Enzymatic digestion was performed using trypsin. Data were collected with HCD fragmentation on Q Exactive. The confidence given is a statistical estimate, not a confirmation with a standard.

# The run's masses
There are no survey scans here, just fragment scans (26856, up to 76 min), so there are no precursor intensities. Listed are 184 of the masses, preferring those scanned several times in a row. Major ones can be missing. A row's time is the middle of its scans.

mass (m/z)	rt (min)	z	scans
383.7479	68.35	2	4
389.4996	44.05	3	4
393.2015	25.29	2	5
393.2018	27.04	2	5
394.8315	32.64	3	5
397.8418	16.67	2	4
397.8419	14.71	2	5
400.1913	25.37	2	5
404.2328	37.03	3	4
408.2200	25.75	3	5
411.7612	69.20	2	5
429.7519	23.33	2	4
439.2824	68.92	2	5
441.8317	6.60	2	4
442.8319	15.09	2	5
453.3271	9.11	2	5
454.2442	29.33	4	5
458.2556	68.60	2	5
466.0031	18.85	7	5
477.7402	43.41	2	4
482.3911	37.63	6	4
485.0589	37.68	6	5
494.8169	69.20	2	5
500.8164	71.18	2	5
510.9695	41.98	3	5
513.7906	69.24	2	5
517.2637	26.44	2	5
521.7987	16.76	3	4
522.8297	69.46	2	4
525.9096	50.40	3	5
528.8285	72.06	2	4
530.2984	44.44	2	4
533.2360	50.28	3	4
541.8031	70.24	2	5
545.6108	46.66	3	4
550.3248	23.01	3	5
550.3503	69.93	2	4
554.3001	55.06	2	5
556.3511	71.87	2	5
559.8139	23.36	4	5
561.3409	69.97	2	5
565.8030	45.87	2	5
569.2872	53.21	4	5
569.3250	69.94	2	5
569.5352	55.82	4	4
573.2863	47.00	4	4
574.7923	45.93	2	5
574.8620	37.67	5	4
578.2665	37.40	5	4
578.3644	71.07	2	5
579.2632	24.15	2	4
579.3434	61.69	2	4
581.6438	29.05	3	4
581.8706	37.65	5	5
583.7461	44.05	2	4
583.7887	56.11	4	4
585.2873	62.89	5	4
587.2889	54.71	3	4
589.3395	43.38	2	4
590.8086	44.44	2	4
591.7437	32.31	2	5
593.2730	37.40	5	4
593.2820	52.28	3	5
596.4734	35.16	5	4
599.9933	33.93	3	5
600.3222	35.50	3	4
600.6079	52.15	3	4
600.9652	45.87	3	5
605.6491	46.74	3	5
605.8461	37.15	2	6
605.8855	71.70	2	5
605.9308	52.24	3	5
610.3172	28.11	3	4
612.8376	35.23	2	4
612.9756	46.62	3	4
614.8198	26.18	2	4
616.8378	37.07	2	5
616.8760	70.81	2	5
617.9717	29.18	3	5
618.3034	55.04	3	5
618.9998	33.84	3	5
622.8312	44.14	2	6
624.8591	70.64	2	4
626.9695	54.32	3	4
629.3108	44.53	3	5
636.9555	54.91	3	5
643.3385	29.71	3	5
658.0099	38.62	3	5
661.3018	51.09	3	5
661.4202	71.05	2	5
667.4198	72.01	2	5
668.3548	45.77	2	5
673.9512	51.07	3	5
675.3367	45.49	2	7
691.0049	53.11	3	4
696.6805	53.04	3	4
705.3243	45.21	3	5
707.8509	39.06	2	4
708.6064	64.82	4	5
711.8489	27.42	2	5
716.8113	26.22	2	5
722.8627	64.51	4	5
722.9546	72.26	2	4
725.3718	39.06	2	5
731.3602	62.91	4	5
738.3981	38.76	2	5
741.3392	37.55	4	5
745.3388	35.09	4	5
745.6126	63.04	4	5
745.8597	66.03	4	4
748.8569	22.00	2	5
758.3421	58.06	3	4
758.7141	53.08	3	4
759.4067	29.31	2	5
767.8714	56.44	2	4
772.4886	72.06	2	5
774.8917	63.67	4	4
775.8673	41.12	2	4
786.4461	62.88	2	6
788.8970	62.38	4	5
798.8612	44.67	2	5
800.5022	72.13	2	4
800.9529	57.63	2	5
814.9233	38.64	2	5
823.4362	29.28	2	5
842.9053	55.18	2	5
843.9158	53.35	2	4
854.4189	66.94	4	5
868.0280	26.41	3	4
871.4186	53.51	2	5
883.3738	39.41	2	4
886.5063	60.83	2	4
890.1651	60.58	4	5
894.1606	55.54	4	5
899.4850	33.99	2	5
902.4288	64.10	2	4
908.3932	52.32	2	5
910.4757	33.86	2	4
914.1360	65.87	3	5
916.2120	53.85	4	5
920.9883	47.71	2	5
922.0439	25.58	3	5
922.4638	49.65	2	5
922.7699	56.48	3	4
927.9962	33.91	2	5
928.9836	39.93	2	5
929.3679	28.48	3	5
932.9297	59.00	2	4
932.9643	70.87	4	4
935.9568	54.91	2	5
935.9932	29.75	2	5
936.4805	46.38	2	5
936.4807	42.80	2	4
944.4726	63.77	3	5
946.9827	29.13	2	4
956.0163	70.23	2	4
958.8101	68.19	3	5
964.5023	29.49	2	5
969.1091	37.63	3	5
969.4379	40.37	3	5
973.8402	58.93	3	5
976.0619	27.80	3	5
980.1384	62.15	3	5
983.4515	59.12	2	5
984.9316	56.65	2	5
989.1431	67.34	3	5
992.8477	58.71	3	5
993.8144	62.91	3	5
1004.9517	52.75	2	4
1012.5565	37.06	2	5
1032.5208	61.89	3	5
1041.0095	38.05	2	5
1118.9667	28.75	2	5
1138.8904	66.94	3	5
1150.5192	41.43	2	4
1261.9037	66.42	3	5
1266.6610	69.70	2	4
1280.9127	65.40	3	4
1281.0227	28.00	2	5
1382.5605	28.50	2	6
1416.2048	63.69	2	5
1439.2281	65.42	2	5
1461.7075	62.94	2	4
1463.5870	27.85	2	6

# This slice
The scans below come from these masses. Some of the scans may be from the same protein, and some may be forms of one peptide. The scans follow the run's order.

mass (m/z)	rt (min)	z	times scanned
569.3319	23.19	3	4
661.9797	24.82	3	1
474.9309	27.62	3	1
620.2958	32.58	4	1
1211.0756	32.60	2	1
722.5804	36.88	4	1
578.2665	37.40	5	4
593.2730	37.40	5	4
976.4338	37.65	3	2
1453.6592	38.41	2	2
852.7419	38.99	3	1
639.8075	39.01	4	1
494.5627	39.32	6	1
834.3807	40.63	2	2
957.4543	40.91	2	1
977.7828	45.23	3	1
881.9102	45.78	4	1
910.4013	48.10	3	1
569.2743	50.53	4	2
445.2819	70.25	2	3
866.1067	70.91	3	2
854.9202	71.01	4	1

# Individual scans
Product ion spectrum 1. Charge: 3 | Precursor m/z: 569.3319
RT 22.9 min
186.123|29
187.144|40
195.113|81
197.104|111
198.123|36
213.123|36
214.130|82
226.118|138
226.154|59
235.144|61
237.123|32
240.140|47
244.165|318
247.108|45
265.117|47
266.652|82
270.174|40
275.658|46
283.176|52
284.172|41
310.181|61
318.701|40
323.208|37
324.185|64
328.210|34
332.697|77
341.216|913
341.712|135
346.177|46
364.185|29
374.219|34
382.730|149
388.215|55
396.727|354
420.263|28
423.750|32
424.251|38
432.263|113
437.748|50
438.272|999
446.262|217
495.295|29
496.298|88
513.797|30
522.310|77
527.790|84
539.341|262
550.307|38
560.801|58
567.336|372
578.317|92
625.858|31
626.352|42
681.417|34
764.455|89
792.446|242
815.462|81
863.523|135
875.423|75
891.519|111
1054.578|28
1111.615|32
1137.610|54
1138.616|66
Putative peptide: GRPK[+57.0215]APQVYTIPPPK (70%)
What each peak is:
y4: 438.272
y3: 341.216
b5: 567.336
b7^2: 396.727
y2: 244.165
a5: 539.341
b7: 792.446
b8^2: 446.262
internal-PQ: 226.118
a8: 863.523
b2-17: 197.104
b8: 891.519
b10^2: 578.317
a7: 764.455
b4: 496.298
b9^2: 527.790
b2: 214.130
internal-PP: 195.113
y7: 815.462
b6^2: 332.697
b10-18+i: 1138.616
b6-17^2: 324.185
y2-18: 226.154
b7-17^2: 388.215
b10-18: 1137.610
internal-PK[+57.0215]: 283.176
b8-17^2: 437.748
internal-YT: 265.117
b4-17^2: 240.140
internal-VYT-18: 346.177
b5-17^2: 275.658
internal-YT-18: 247.108
b5^2: 284.172
b5-17: 550.307
y3-18: 323.208
internal-PQ-28: 198.123
internal-YT-28: 237.123
b11-18^2: 625.858
internal-VYT: 364.185
b9: 1054.578
y4-18: 420.263

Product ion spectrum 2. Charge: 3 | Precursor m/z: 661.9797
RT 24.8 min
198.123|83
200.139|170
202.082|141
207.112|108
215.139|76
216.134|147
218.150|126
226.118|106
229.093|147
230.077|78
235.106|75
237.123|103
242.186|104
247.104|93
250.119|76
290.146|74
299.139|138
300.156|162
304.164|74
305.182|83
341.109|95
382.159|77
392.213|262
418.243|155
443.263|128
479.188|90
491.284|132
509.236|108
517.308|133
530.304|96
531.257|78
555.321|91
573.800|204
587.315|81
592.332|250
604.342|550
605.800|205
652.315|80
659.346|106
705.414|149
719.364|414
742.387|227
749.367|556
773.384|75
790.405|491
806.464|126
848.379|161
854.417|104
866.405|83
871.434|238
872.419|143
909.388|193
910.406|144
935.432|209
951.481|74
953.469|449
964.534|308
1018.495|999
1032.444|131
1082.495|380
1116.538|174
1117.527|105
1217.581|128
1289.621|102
Putative peptide: SKSNNYATYYADSVKDR as its M+2 isotope (98%)
What each peak is:
y5: 604.342
y7: 790.405
y8: 953.469
y6: 719.364
y9: 1116.538
b8-18: 848.379
y3: 418.243
b2: 216.134
y4: 517.308
y10: 1217.581
internal-SNNY: 479.188
b2-18: 198.123
b8: 866.405
y5-17: 587.315
b5: 531.257
y7-17: 773.384
y2: 290.146

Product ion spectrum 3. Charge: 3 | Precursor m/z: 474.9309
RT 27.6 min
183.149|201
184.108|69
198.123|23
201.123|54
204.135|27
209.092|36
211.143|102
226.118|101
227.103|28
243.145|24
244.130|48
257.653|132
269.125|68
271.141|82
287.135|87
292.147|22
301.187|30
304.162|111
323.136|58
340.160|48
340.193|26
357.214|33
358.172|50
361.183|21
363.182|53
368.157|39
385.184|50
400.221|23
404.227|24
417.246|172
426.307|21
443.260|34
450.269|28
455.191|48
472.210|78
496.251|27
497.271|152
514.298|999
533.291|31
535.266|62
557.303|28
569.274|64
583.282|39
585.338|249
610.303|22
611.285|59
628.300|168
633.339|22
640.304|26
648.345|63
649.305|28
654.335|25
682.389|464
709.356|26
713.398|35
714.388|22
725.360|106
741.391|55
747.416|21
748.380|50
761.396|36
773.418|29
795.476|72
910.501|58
Putative peptide: [+57.0215]-VNNKDLPAPIER (75%)
What each peak is:
y4: 514.298
y6: 682.389
y5: 585.338
internal-LP-28: 183.149
y3: 417.246
b5: 628.300
y4-17: 497.271
y4^2: 257.653
y2: 304.162
internal-LP: 211.143
y2-17: 287.135
b2: 271.141
y7: 795.476
b5-17: 611.285
y8: 910.501
b6: 741.391
b3: 385.184
internal-NKD: 358.172
internal-KD: 244.130
b3-17: 368.157
a6: 713.398
internal-KDL: 357.214
b4-17: 496.251
a2: 243.145
y3-17: 400.221

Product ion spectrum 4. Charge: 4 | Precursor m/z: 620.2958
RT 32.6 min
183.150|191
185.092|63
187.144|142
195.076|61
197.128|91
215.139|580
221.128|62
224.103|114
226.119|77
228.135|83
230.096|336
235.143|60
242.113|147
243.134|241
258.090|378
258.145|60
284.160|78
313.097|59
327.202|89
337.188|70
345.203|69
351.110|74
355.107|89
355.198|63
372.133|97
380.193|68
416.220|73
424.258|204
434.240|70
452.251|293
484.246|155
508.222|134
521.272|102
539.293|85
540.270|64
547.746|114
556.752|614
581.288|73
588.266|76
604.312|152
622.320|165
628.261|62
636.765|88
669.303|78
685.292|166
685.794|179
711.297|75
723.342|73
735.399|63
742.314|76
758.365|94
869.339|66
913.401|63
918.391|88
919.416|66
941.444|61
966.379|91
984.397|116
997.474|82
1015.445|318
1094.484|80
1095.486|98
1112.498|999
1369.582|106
Putative peptide: LEPSGPISTINPC[+57.0215]PPC[+57.0215]K[+57.0215]EC[+57.0215]HK (45%) or LEPSGPISTINPC[+57.0215]PPC[+57.0215]KEC[+57.0215]H[+57.0215]K (20%) or LEPSGPISTINPC[+57.0215]PPC[+57.0215]KE[+57.0215]C[+57.0215]HK (5%)
What each peak is (first sequence):
y8: 1112.498
y8^2: 556.752
a2: 215.139
internal-PC[+57.0215]: 258.090
internal-PC[+57.0215]-28: 230.096
y7: 1015.445
internal-PSGPI: 452.251
b2: 243.134
y10^2+i: 685.794
y10^2: 685.292
b5: 484.246
internal-PSG: 242.113
y7^2: 508.222
internal-PSG-18: 224.103
y8-18^2: 547.746
y10: 1369.582
y8-18+i: 1095.486
internal-NPC[+57.0215]: 372.133
y5: 758.365
y6: 918.391
y9^2: 636.765
internal-IN: 228.135
y8-18: 1094.484
internal-PPC[+57.0215]K[+57.0215]E: 669.303
y11^2: 742.314
b6: 581.288
internal-PC[+57.0215]K[+57.0215]EC[+57.0215]H: 869.339
internal-PS: 185.092
internal-SGPI: 355.198

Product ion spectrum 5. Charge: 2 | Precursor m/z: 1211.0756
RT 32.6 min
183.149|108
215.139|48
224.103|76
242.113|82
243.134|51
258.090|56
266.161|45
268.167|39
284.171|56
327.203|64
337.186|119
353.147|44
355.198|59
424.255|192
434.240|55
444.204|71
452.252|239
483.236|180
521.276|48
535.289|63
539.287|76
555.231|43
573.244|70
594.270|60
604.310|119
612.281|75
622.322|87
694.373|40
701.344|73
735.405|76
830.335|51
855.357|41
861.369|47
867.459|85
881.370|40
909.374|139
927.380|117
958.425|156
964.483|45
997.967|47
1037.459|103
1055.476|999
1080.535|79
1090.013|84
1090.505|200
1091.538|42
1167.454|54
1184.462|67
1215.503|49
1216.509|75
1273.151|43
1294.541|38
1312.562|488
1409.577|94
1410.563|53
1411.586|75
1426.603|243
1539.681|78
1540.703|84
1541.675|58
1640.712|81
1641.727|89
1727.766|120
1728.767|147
Putative peptide: LEPSGPISTINPC[+57.0215]PPC[+57.0215]KEC[+57.0215]HK (99%)
What each peak is:
y8: 1055.476
y10: 1312.562
y11: 1426.603
internal-PSGPI: 452.252
y19^2+i: 1090.505
internal-PPC[+57.0215]K: 483.236
y7: 958.425
y14+i: 1728.767
y14: 1727.766
y8-18: 1037.459
y11-17: 1409.577
y13+i: 1641.727
y19^2: 1090.013
internal-PSG: 242.113
y13: 1640.712
y12: 1539.681
internal-PSG-18: 224.103
internal-PPC[+57.0215]KE: 612.281
y5: 701.344
y3: 444.204
y4: 573.244
internal-SGPI: 355.198
y2: 284.171
internal-PC[+57.0215]: 258.090
b2: 243.134
y9: 1215.503
a2: 215.139
y17^2: 997.967
y6: 861.369
y2-18: 266.161
y4-18: 555.231
b7: 694.373
internal-GPI: 268.167
y10-18: 1294.541

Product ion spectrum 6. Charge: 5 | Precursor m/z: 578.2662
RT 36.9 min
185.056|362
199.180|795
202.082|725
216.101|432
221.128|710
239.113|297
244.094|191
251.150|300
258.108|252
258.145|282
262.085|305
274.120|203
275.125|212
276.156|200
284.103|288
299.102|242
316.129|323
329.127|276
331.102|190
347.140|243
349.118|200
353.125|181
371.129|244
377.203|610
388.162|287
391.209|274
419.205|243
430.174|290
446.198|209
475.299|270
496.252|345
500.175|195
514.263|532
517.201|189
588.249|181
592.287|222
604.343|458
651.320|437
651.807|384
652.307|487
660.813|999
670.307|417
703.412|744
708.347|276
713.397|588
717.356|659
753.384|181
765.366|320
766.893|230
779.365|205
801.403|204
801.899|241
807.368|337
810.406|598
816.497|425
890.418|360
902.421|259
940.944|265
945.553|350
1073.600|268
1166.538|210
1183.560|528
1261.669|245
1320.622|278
Putative peptide: SNWEAGNTFTC[+57.0215]SVLHE[-18.0106]GLHNHHTEK (85%)
What each peak is:
y11^2: 660.813
b2: 202.082
y12^2: 717.356
y3: 377.203
y14^2: 810.406
y4: 514.263
y10: 1183.560
y11-18^2+i: 652.307
y5: 651.320
y11-18^2: 651.807
b2-17: 185.056
y15^2: 890.418
y4-18: 496.252
internal-WE: 316.129
y6: 765.366
internal-TC[+57.0215]: 262.085
internal-LH: 251.150
internal-HT: 239.113
internal-NWE: 430.174
b3: 388.162
y2-18: 258.145
y11: 1320.622
internal-C[+57.0215]SV-18: 329.127
y12-18^2: 708.347
y16^2: 940.944
y7: 902.421
internal-EAG: 258.108
internal-C[+57.0215]SV: 347.140
internal-LHE[-18.0106]G: 419.205
y14-17^2: 801.899
y13^2: 766.893
y10^2: 592.287
internal-HH: 275.125
y10-17: 1166.538
y14-18^2: 801.403
internal-TC[+57.0215]S: 349.118
y2: 276.156
b4-17: 500.175
b4: 517.201

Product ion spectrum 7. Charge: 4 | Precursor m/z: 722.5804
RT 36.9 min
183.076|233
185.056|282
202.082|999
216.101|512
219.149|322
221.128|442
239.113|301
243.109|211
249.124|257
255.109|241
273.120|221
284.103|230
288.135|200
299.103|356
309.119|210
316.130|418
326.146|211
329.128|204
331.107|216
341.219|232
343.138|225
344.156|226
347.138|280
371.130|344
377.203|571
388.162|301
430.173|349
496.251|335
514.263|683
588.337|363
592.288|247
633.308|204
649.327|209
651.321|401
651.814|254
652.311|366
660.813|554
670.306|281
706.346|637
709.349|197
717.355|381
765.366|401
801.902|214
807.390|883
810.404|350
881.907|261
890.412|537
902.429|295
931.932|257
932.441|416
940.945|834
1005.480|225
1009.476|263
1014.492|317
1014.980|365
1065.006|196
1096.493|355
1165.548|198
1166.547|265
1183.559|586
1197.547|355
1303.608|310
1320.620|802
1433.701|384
Same neutral mass as scan 6, at another charge and at about the same time. Recurring here: that scan's y7, y10, y10^2, y11, y11^2, y12^2, y14^2 and y16^2.
Putative peptide: SNWEAGNTFTC[+57.0215]SVLHE[-18.0106]GLHNHHTEK (85%)
What each peak is:
b2: 202.082
y16^2: 940.945
y11: 1320.620
y4: 514.263
y10: 1183.559
y3: 377.203
y11^2: 660.813
internal-WE: 316.130
y16-17^2: 932.441
y5: 651.321
y6: 765.366
y12: 1433.701
y12^2: 717.355
y11-18^2+i: 652.311
y14^2: 810.404
internal-NWE: 430.173
y4-18: 496.251
b3: 388.162
internal-HT: 239.113
y7: 902.429
b2-17: 185.056
internal-C[+57.0215]SV: 347.138
y10-18+i: 1166.547
y15-17^2: 881.907
y4-17^2: 249.124
y16-18^2: 931.932
y11-18^2: 651.814
y10^2: 592.288
internal-GNT-18: 255.109
internal-AGNT: 344.156
y17-18^2: 1005.480
internal-GNT: 273.120
internal-AGN: 243.109
y5-18: 633.308
internal-C[+57.0215]SV-18: 329.128
internal-WE-28: 288.135
y10-18: 1165.548
y18^2: 1065.006

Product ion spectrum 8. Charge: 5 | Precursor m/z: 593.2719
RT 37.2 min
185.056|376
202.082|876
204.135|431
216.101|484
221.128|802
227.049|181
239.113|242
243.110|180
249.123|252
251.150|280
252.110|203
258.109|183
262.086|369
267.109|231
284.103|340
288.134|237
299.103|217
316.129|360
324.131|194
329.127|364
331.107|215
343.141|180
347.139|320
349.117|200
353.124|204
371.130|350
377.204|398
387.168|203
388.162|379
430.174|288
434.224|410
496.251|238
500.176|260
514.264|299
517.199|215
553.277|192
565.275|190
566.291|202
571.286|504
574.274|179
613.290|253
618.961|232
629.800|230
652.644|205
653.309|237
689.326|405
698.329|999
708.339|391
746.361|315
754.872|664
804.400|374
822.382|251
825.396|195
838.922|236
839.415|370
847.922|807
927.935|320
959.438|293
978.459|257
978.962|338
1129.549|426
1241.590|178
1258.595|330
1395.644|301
Putative peptide: SNWEAGNTFTC[+57.0215]SVLHEGLHNH[+57.0215]HTEK (35%) or SNWEAGNTFTC[+57.0215]SVLHEGLHNHH[+57.0215]TEK (20%) or SNWEAGNTFTC[+57.0215]SVLHEGLHNHHTEK[+57.0215] (10%) or SNWEAGNTFTC[+57.0215]SVLHEGLHNHHTE[+57.0215]K (10%)
What each peak is (first sequence):
y11^2: 698.329
b2: 202.082
y14^2: 847.922
y12^2: 754.872
y9: 1129.549
y11-18^2: 689.326
y3: 377.204
y5: 708.339
b3: 388.162
b2-17: 185.056
y13^2: 804.400
y14-17^2: 839.415
internal-TC[+57.0215]: 262.086
internal-C[+57.0215]SV-18: 329.127
internal-WE: 316.129
b3-17: 371.130
y16^2+i: 978.962
y10: 1258.595
internal-C[+57.0215]SV: 347.139
y15^2: 927.935
y12-17^2: 746.361
y11: 1395.644
y4: 514.264
y7: 959.438
internal-NWE: 430.174
internal-LH: 251.150
b4-17: 500.176
y16^2: 978.459
y4-17^2: 249.123
y6: 822.382
internal-HT: 239.113
y4-18: 496.251
internal-WE-28: 288.134
y14-18^2: 838.922
y15^3: 618.961
internal-HE: 267.109
y10^2: 629.800
b4: 517.199
internal-TC[+57.0215]S-18: 331.107
y16^3: 652.644
internal-WEA: 387.168
internal-HN: 252.110
internal-TC[+57.0215]S: 349.117
internal-HEG: 324.131
y9^2: 565.275
internal-EAG: 258.109
internal-AGN: 243.110

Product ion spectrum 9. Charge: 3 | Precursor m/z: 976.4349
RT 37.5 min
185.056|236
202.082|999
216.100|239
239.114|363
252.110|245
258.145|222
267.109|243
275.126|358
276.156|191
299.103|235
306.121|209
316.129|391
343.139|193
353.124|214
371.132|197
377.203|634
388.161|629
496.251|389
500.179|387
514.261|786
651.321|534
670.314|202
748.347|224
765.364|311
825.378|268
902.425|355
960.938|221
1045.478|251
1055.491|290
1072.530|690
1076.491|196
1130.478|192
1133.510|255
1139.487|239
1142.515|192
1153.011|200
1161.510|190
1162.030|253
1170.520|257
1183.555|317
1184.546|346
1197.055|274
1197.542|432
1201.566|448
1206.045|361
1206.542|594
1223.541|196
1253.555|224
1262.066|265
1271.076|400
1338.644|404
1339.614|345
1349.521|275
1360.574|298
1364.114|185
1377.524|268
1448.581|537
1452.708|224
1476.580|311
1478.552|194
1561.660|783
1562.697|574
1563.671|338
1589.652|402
Putative peptide: unidentified

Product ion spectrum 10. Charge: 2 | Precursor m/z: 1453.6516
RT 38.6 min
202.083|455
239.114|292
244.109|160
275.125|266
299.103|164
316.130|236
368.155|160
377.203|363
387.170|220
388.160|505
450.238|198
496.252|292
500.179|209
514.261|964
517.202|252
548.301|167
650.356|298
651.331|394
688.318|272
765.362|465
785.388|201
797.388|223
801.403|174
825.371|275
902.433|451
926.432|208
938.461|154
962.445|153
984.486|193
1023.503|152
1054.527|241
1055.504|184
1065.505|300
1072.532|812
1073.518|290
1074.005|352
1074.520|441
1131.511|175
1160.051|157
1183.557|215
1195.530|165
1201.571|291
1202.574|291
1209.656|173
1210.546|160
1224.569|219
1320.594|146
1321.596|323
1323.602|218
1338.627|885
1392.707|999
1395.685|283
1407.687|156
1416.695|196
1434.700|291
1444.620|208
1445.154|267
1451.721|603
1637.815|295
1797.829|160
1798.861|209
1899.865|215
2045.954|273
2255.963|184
Against scan 6, this peptide measures about 18.99 Da heavier. The peaks in common include scan 6's b2, b3, b4, y3, y4, y5, y6 and y7.
Putative peptide: SNWEAGN[+0.9840]TFTC[+57.0215]SVLHEGLHNHHTEK (95%)
What each peak is:
y4: 514.261
y11: 1338.627
y9: 1072.532
y12: 1451.721
b3: 388.160
y6: 765.362
b2: 202.083
y7: 902.433
y5: 651.331
y3: 377.203
y18^2: 1074.005
y11-17: 1321.596
y18-17^2: 1065.505
y14: 1637.815
y4-18: 496.252
internal-HT: 239.114
y10+i: 1202.574
y12-17: 1434.700
y10: 1201.571
y17: 2045.954
precursor-17^2: 1445.154
internal-HH: 275.125
b4: 517.202
y9-18: 1054.527
internal-WE: 316.130
y10-18: 1183.557
b4-17: 500.179
precursor-18^2: 1444.620
y9-17: 1055.504
b20: 2255.963
y19^2: 1131.511
y21^2: 1195.530
internal-HTE: 368.155
y15: 1797.829
y20^2: 1160.051
y17^2: 1023.503
y11-18: 1320.594

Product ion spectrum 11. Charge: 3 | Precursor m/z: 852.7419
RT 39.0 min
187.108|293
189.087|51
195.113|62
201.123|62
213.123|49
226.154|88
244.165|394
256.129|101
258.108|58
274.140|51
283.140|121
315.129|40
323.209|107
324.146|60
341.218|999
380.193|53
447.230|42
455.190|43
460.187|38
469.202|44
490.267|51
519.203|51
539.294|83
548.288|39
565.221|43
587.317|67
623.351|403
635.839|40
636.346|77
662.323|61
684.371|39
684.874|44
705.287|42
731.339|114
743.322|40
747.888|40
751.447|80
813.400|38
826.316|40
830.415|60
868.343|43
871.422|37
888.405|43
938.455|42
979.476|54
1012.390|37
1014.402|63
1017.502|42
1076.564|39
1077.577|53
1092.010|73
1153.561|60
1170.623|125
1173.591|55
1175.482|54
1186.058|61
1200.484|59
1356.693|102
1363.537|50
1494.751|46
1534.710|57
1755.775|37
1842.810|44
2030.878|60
Putative peptide: SVSTSGYSYMHWYQQKPGQPPK (90%)
What each peak is:
y3: 341.218
y6: 623.351
y2: 244.165
b2: 187.108
y10: 1170.623
internal-PGQ: 283.140
y3-18: 323.209
y11: 1356.693
b3-18: 256.129
y2-18: 226.154
y7: 751.447
internal-PP: 195.113
internal-HW: 324.146
b17: 2030.878
b11: 1200.484
internal-PGQP: 380.193
b3: 274.140
internal-ST: 189.087
internal-SYMH: 519.203

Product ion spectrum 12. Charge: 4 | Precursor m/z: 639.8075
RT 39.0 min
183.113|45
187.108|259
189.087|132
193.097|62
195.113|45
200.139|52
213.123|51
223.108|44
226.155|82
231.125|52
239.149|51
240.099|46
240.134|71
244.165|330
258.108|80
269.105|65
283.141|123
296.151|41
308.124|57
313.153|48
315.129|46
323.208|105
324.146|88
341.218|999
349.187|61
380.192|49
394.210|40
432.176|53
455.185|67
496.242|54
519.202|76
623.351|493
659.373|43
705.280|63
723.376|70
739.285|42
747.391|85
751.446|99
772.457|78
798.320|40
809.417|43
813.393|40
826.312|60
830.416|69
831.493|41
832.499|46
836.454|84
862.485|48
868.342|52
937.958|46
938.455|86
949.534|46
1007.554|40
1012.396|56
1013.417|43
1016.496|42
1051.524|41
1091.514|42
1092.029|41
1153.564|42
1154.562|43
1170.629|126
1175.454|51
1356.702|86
The same neutral mass as scan 11, at another charge and at about the same time. The peaks in common include scan 11's b2, y2, y3, y6, y7, y10 and y11.
Putative peptide: SVSTSGYSYMHWYQQKPGQPPK (99%)
What each peak is:
y3: 341.218
y6: 623.351
y2: 244.165
b2: 187.108
internal-ST: 189.087
y10: 1170.629
internal-PGQ: 283.141
y3-18: 323.208
y7: 751.446
internal-HW: 324.146
y15^2+i: 938.455
y11: 1356.702
y12^2: 747.391
y2-18: 226.155
internal-SYMH: 519.202
internal-MHW: 455.185
internal-MH: 269.105
internal-SGY: 308.124
internal-PGQP: 380.192
y8-17: 862.485
y15^2: 937.958
internal-PP: 195.113
y18^2: 1091.514
internal-HW-28: 296.151

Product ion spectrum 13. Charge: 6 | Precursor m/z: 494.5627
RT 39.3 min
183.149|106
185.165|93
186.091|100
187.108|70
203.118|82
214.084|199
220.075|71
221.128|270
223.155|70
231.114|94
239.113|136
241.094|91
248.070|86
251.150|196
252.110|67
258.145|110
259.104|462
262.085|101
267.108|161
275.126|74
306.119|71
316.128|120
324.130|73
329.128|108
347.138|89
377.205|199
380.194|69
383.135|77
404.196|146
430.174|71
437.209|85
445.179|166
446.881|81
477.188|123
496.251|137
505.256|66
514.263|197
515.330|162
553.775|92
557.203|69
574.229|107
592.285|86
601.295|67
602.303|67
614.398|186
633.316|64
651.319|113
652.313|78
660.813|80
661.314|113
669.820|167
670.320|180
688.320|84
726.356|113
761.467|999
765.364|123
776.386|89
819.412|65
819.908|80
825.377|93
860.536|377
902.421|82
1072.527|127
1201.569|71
Compared with scan 10, the neutral mass is about 56.04 Da heavier. Shared peaks include scan 10's y3, y4, y5, y6, y7, y9 and y10.
Putative peptide: [+57.0215]-SNWEAGNTFTC[+57.0215]SVLHEGLHNHHTEK (75%)
What each peak is:
b2: 259.104
y3: 377.205
y4: 514.263
y11^2+i: 670.320
y11^2: 669.820
b3: 445.179
y4-18: 496.251
y9: 1072.527
y6: 765.364
y11-17^2: 661.314
y5: 651.319
y12^2: 726.356
y2-18: 258.145
internal-C[+57.0215]SV-18: 329.128
b4: 574.229
b2-18: 241.094
internal-C[+57.0215]SV: 347.138
y10-18^2: 592.285
y7: 902.421
y11^3: 446.881
y14^2+i: 819.908
y11-18^2: 660.813
internal-HEG: 324.130
internal-HEG-18: 306.119
internal-NWE: 430.174
y10: 1201.569
b4-17: 557.203
internal-LHE: 380.194
y10^2: 601.295
y14^2: 819.412
y5-18: 633.316

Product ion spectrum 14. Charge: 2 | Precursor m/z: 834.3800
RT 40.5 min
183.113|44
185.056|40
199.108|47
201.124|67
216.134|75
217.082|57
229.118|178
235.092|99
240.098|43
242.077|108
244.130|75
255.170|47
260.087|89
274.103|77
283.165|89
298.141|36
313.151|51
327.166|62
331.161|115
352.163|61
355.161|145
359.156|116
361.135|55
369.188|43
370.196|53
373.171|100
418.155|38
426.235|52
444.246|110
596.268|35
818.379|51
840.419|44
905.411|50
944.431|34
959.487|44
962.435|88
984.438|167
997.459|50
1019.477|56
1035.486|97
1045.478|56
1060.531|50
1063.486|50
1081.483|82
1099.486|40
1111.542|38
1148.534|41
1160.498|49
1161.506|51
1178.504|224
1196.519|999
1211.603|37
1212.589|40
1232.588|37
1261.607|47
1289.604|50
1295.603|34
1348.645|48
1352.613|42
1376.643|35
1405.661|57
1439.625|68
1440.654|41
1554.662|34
Putative peptide: LDSGVPDRFTGSGSGTD (99%)
What each peak is:
y12: 1196.519
y12-18: 1178.504
b2: 229.118
y10: 984.438
b4-18: 355.161
internal-DSGV: 359.156
internal-DSG-18: 242.077
b4: 373.171
y2: 235.092
internal-DSG: 260.087
y3-18: 274.103
internal-SGV: 244.130
y15: 1439.625
a2: 201.124
y2-18: 217.082
y4-18: 361.135
b13: 1289.604
a14: 1348.645
a13: 1261.607
b8: 840.419
internal-PDR: 369.188
y14: 1352.613
y5-18: 418.155
b12: 1232.588
b3-18: 298.141
b14: 1376.643
y16: 1554.662

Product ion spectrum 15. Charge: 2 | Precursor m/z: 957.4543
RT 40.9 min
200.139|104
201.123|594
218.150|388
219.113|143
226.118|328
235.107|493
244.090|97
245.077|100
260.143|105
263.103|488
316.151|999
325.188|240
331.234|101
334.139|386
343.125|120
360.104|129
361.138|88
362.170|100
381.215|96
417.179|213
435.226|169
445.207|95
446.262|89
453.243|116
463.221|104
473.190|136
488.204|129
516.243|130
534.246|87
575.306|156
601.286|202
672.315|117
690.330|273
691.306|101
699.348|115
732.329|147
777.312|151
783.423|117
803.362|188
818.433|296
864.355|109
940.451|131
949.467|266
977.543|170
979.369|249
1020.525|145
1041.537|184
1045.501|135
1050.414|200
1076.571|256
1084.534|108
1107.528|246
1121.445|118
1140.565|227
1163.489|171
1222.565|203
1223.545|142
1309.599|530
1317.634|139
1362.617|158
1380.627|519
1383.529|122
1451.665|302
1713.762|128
Putative peptide: TVDFAASDSAMKDEDIAK (90%)
What each peak is:
b3: 316.151
b2: 201.123
y12: 1309.599
y13: 1380.627
internal-DF-28: 235.107
internal-DF: 263.103
y2: 218.150
internal-DFA: 334.139
y14: 1451.665
y7: 818.433
y6: 690.330
y8: 949.467
y10: 1107.528
y11: 1222.565
a4: 435.226
y13-18: 1362.617
y5: 575.306
internal-FA: 219.113
internal-DEDI: 473.190
b5-18: 516.243
internal-DED: 360.104
y16: 1713.762
y6-18: 672.315
internal-MK: 260.143
y2-18: 200.139
b4: 463.221
y3: 331.234
internal-VDF: 362.170
internal-DE: 245.077
b4-18: 445.207
y4: 446.262
internal-ASDS: 361.138

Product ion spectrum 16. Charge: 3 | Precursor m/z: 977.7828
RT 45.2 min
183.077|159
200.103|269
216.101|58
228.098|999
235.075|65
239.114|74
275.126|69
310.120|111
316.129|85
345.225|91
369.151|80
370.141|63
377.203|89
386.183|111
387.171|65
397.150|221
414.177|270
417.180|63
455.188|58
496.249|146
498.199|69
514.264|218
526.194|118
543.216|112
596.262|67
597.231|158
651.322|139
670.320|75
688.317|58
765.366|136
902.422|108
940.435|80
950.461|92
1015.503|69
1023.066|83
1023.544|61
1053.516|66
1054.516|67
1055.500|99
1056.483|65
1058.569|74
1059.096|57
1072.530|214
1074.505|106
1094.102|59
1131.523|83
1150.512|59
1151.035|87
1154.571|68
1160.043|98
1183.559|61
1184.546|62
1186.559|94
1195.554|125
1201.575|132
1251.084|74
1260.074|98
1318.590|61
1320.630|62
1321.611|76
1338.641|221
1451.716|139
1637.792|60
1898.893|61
Compared with scan 10, the neutral mass is about 25.04 Da heavier. The peaks in common include scan 10's y4, y5, y6, y7, y9, y10, y11 and y12.
Putative peptide: [+26.0157]-SNWEAGNTFTC[+57.0215]SVLHEGLHNHHTEK (80%)
What each peak is:
b2: 228.098
b3: 414.177
a2: 200.103
y11: 1338.641
b3-17: 397.150
y4: 514.264
y9: 1072.530
b5-17: 597.231
y4-18: 496.249
y12: 1451.716
y5: 651.322
y6: 765.366
y10: 1201.575
b4-17: 526.194
b4: 543.216
a3: 386.183
y7: 902.422
y9-17: 1055.500
y3: 377.203
y20-17^2: 1151.035
internal-WE: 316.129
y11-17: 1321.611
internal-HT: 239.114
internal-HH: 275.126
y8: 1015.503
y9-18: 1054.516
y11-18: 1320.630
y10-17: 1184.546
y16: 1898.893
y10-18: 1183.559

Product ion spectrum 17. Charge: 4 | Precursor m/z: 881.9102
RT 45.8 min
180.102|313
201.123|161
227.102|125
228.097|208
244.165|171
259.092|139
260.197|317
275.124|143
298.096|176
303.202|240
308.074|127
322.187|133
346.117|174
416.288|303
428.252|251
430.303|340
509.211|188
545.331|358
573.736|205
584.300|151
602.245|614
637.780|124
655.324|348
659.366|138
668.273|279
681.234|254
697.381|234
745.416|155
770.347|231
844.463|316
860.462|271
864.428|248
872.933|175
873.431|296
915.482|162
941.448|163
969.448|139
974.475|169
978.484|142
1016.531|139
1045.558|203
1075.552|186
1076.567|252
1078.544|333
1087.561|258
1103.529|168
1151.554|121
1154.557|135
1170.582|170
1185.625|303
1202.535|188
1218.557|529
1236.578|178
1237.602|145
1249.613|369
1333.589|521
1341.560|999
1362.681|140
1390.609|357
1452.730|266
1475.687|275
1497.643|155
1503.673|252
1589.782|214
Putative peptide: TSM[+15.9949]C[+57.0215]NAMEDMGLVIEVHHHEVATAGQNEIGVK as its M+1 isotope (70%) or TSMC[+57.0215]NAM[+15.9949]EDMGLVIEVHHHEVATAGQNEIGVK as its M+1 isotope (10%) or TSMC[+57.0215]NAMEDM[+15.9949]GLVIEVHHHEVATAGQNEIGVK as its M+1 isotope (5%)
What each peak is (first sequence):
y5: 545.331
y8: 844.463
y4: 416.288
y14: 1452.730
y11: 1087.561
b6: 681.234
y3: 303.202
y15: 1589.782
y20-17^2: 1075.552
y9: 915.482
y10: 1016.531
y6: 659.366

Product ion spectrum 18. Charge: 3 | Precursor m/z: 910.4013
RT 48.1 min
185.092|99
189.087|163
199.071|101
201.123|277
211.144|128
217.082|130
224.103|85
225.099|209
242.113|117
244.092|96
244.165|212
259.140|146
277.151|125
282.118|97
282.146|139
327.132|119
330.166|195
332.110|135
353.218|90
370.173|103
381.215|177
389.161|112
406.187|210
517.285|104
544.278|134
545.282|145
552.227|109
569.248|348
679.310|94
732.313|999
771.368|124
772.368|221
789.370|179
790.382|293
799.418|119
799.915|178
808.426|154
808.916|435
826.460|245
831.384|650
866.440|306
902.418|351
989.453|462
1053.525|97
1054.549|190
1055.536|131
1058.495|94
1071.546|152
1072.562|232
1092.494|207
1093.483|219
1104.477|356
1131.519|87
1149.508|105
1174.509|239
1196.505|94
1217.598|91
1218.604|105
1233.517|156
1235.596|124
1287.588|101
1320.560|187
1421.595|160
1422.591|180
Putative peptide: SSSTAYM[+15.9949]HLNSLTSEDSAVYYC[+57.0215]AR (85%)
What each peak is:
y5: 732.313
y6: 831.384
y8: 989.453
y9: 1104.477
y7: 902.418
y4: 569.248
y3: 406.187
y11: 1320.560
y12+i: 1422.591
y12: 1421.595
y10: 1233.517
internal-SED: 332.110
y3-17: 389.161
y4-17: 552.227
b3-18: 244.092

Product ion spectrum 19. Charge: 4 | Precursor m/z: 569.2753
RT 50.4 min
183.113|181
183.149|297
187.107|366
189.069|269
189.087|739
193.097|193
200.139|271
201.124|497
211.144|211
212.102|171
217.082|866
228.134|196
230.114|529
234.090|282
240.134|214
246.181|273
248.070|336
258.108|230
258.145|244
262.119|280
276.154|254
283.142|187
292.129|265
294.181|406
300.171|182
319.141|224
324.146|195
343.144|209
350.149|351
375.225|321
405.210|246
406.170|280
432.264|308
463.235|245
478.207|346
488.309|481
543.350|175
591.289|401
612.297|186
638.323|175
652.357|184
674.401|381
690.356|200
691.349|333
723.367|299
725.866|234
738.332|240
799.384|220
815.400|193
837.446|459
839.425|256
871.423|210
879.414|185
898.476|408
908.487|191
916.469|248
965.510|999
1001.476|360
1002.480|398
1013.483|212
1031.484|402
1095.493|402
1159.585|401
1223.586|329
Putative peptide: LSC[+57.0215]TASGFNIKDTYM[+15.9949]HWVK (99%)
What each peak is:
b2: 201.124
y8: 1095.493
y9-64: 1159.585
y9: 1223.586
y3: 432.264
y2: 246.181
y14-64^2: 839.425
y7-64: 916.469
y11^2: 725.866
y14^2: 871.423
b3-18: 343.144
y9^2: 612.297
y6: 879.414
y5-64: 652.357
b2-18: 183.113

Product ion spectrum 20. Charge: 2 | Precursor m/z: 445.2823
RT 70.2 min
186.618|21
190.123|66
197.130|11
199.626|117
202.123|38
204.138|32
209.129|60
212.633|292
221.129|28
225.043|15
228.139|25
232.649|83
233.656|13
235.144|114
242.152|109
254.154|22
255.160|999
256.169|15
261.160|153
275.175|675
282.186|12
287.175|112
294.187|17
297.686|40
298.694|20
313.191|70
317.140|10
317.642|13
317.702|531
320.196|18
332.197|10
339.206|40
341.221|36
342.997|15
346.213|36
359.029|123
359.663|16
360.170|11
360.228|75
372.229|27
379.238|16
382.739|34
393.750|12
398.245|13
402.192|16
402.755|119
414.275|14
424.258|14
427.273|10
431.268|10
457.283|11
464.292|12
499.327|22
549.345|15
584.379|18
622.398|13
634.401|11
Putative peptide: no peptide assigned

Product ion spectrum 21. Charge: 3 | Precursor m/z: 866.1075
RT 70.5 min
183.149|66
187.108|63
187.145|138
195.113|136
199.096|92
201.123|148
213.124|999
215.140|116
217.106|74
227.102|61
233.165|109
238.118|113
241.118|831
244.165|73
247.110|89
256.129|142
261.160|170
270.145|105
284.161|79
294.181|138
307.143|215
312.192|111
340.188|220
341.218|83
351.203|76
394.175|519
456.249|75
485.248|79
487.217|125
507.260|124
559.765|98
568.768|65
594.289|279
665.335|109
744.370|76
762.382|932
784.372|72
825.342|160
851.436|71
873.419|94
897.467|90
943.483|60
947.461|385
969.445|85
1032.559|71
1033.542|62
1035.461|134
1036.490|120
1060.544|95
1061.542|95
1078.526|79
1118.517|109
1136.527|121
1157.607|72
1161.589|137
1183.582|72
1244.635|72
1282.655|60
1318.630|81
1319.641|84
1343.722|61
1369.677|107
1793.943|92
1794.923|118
Putative peptide: DIELTQSPLTLSVTIGQPASISC[+57.0215]K with a potassium ion in place of a proton (+37.956 Da) (unlocalised) (90%)
What each peak is:
y7: 762.382
y3: 394.175
y9: 947.461
y5: 594.289
y2: 307.143
b7: 825.342
internal-PAS: 256.129
internal-PLT-18: 294.181
y11: 1161.589
b9: 1035.461
y4: 507.260
b10: 1136.527
internal-PAS-18: 238.118
internal-PLT: 312.192
y6: 665.335
b10-18: 1118.517
y10+i: 1061.542
y10: 1060.544
y8-17: 873.419
b12-18+i: 1319.641
b12-18: 1318.630
y7-18: 744.370
internal-PASIS: 456.249

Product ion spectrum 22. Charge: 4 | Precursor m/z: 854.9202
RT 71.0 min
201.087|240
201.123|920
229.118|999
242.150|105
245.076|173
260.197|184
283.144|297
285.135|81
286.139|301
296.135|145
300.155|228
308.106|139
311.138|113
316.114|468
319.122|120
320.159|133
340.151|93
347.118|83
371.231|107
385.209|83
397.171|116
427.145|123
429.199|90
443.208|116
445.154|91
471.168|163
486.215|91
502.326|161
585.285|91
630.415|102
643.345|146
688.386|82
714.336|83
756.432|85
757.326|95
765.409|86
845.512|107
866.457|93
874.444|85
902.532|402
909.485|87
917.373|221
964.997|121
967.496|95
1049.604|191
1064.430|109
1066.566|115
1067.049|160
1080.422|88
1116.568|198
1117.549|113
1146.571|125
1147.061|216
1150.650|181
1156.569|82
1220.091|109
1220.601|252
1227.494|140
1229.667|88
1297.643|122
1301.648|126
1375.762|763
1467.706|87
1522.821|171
Putative peptide: MEAEDLGIYFC[+57.0215]SQTTHVPWTFGGGTKLEIK as its M+1 isotope (60%)
What each peak is:
y9: 902.532
y10: 1049.604
y2: 260.197
y11: 1150.650
y4: 502.326
y3-18: 371.231
y8: 845.512
y5: 630.415

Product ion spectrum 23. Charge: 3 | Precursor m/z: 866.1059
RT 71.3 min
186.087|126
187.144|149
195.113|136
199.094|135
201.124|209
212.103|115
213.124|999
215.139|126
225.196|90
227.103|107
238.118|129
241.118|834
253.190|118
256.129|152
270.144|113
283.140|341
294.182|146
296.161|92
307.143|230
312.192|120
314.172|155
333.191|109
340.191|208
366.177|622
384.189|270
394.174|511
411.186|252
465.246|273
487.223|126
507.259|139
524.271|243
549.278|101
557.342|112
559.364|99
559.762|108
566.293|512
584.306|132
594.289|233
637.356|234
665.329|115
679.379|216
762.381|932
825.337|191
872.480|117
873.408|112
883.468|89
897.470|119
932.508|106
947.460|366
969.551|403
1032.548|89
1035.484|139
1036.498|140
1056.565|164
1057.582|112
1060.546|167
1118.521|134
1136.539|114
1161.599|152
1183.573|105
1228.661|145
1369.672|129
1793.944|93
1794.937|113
The same precursor as scan 21. A modification may sit on another residue here, which would move the fragments between the two sites. Shared peaks include scan 21's y3, y4, y5, y6, y7, y9, y10 and y11.
Putative peptide: DIELTQSPLTLSVTIGQPASISC[+57.0215]K, carrying a potassium ion in place of a proton (+37.956 Da) at an undetermined site (90%)
What each peak is:
y7: 762.381
y3: 394.174
y9: 947.460
internal-GQP: 283.140
internal-QPAS: 384.189
y5: 594.289
y2: 307.143
a2: 201.124
b7: 825.337
y10: 1060.546
internal-PAS: 256.129
y11: 1161.599
internal-PLT-18: 294.182
y4: 507.259
b9: 1035.484
b10-18: 1118.521
internal-PAS-18: 238.118
internal-PLT: 312.192
y6: 665.329
y8-17: 873.408

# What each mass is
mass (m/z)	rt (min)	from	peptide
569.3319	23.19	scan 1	GRPK[+57.0215]APQVYTIPPPK (uncertain)
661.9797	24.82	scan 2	SKSNNYATYYADSVKDR as its M+2 isotope
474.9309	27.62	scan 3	[+57.0215]-VNNKDLPAPIER (uncertain)
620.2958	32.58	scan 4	LEPSGPISTINPC[+57.0215]PPC[+57.0215]K[+57.0215]EC[+57.0215]HK (only a guess)
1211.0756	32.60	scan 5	LEPSGPISTINPC[+57.0215]PPC[+57.0215]KEC[+57.0215]HK
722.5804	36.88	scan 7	SNWEAGNTFTC[+57.0215]SVLHE[-18.0106]GLHNHHTEK
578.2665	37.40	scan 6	SNWEAGNTFTC[+57.0215]SVLHE[-18.0106]GLHNHHTEK
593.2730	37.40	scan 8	SNWEAGNTFTC[+57.0215]SVLHEGLHNH[+57.0215]HTEK (only a guess)
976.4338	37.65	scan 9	unknown
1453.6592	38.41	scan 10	SNWEAGN[+0.9840]TFTC[+57.0215]SVLHEGLHNHHTEK
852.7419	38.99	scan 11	SVSTSGYSYMHWYQQKPGQPPK
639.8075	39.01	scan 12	SVSTSGYSYMHWYQQKPGQPPK
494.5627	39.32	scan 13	[+57.0215]-SNWEAGNTFTC[+57.0215]SVLHEGLHNHHTEK (uncertain)
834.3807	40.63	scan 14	LDSGVPDRFTGSGSGTD
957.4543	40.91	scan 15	TVDFAASDSAMKDEDIAK
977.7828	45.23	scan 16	[+26.0157]-SNWEAGNTFTC[+57.0215]SVLHEGLHNHHTEK (uncertain)
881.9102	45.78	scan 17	TSM[+15.9949]C[+57.0215]NAMEDMGLVIEVHHHEVATAGQNEIGVK as its M+1 isotope (site uncertain)
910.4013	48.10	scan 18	SSSTAYM[+15.9949]HLNSLTSEDSAVYYC[+57.0215]AR
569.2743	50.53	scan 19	LSC[+57.0215]TASGFNIKDTYM[+15.9949]HWVK
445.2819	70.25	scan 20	unknown
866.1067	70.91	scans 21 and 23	DIELTQSPLTLSVTIGQPASISC[+57.0215]K plus a potassium ion in place of a proton (+37.956 Da), site not determined
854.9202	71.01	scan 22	MEAEDLGIYFC[+57.0215]SQTTHVPWTFGGGTKLEIK as its M+1 isotope (uncertain)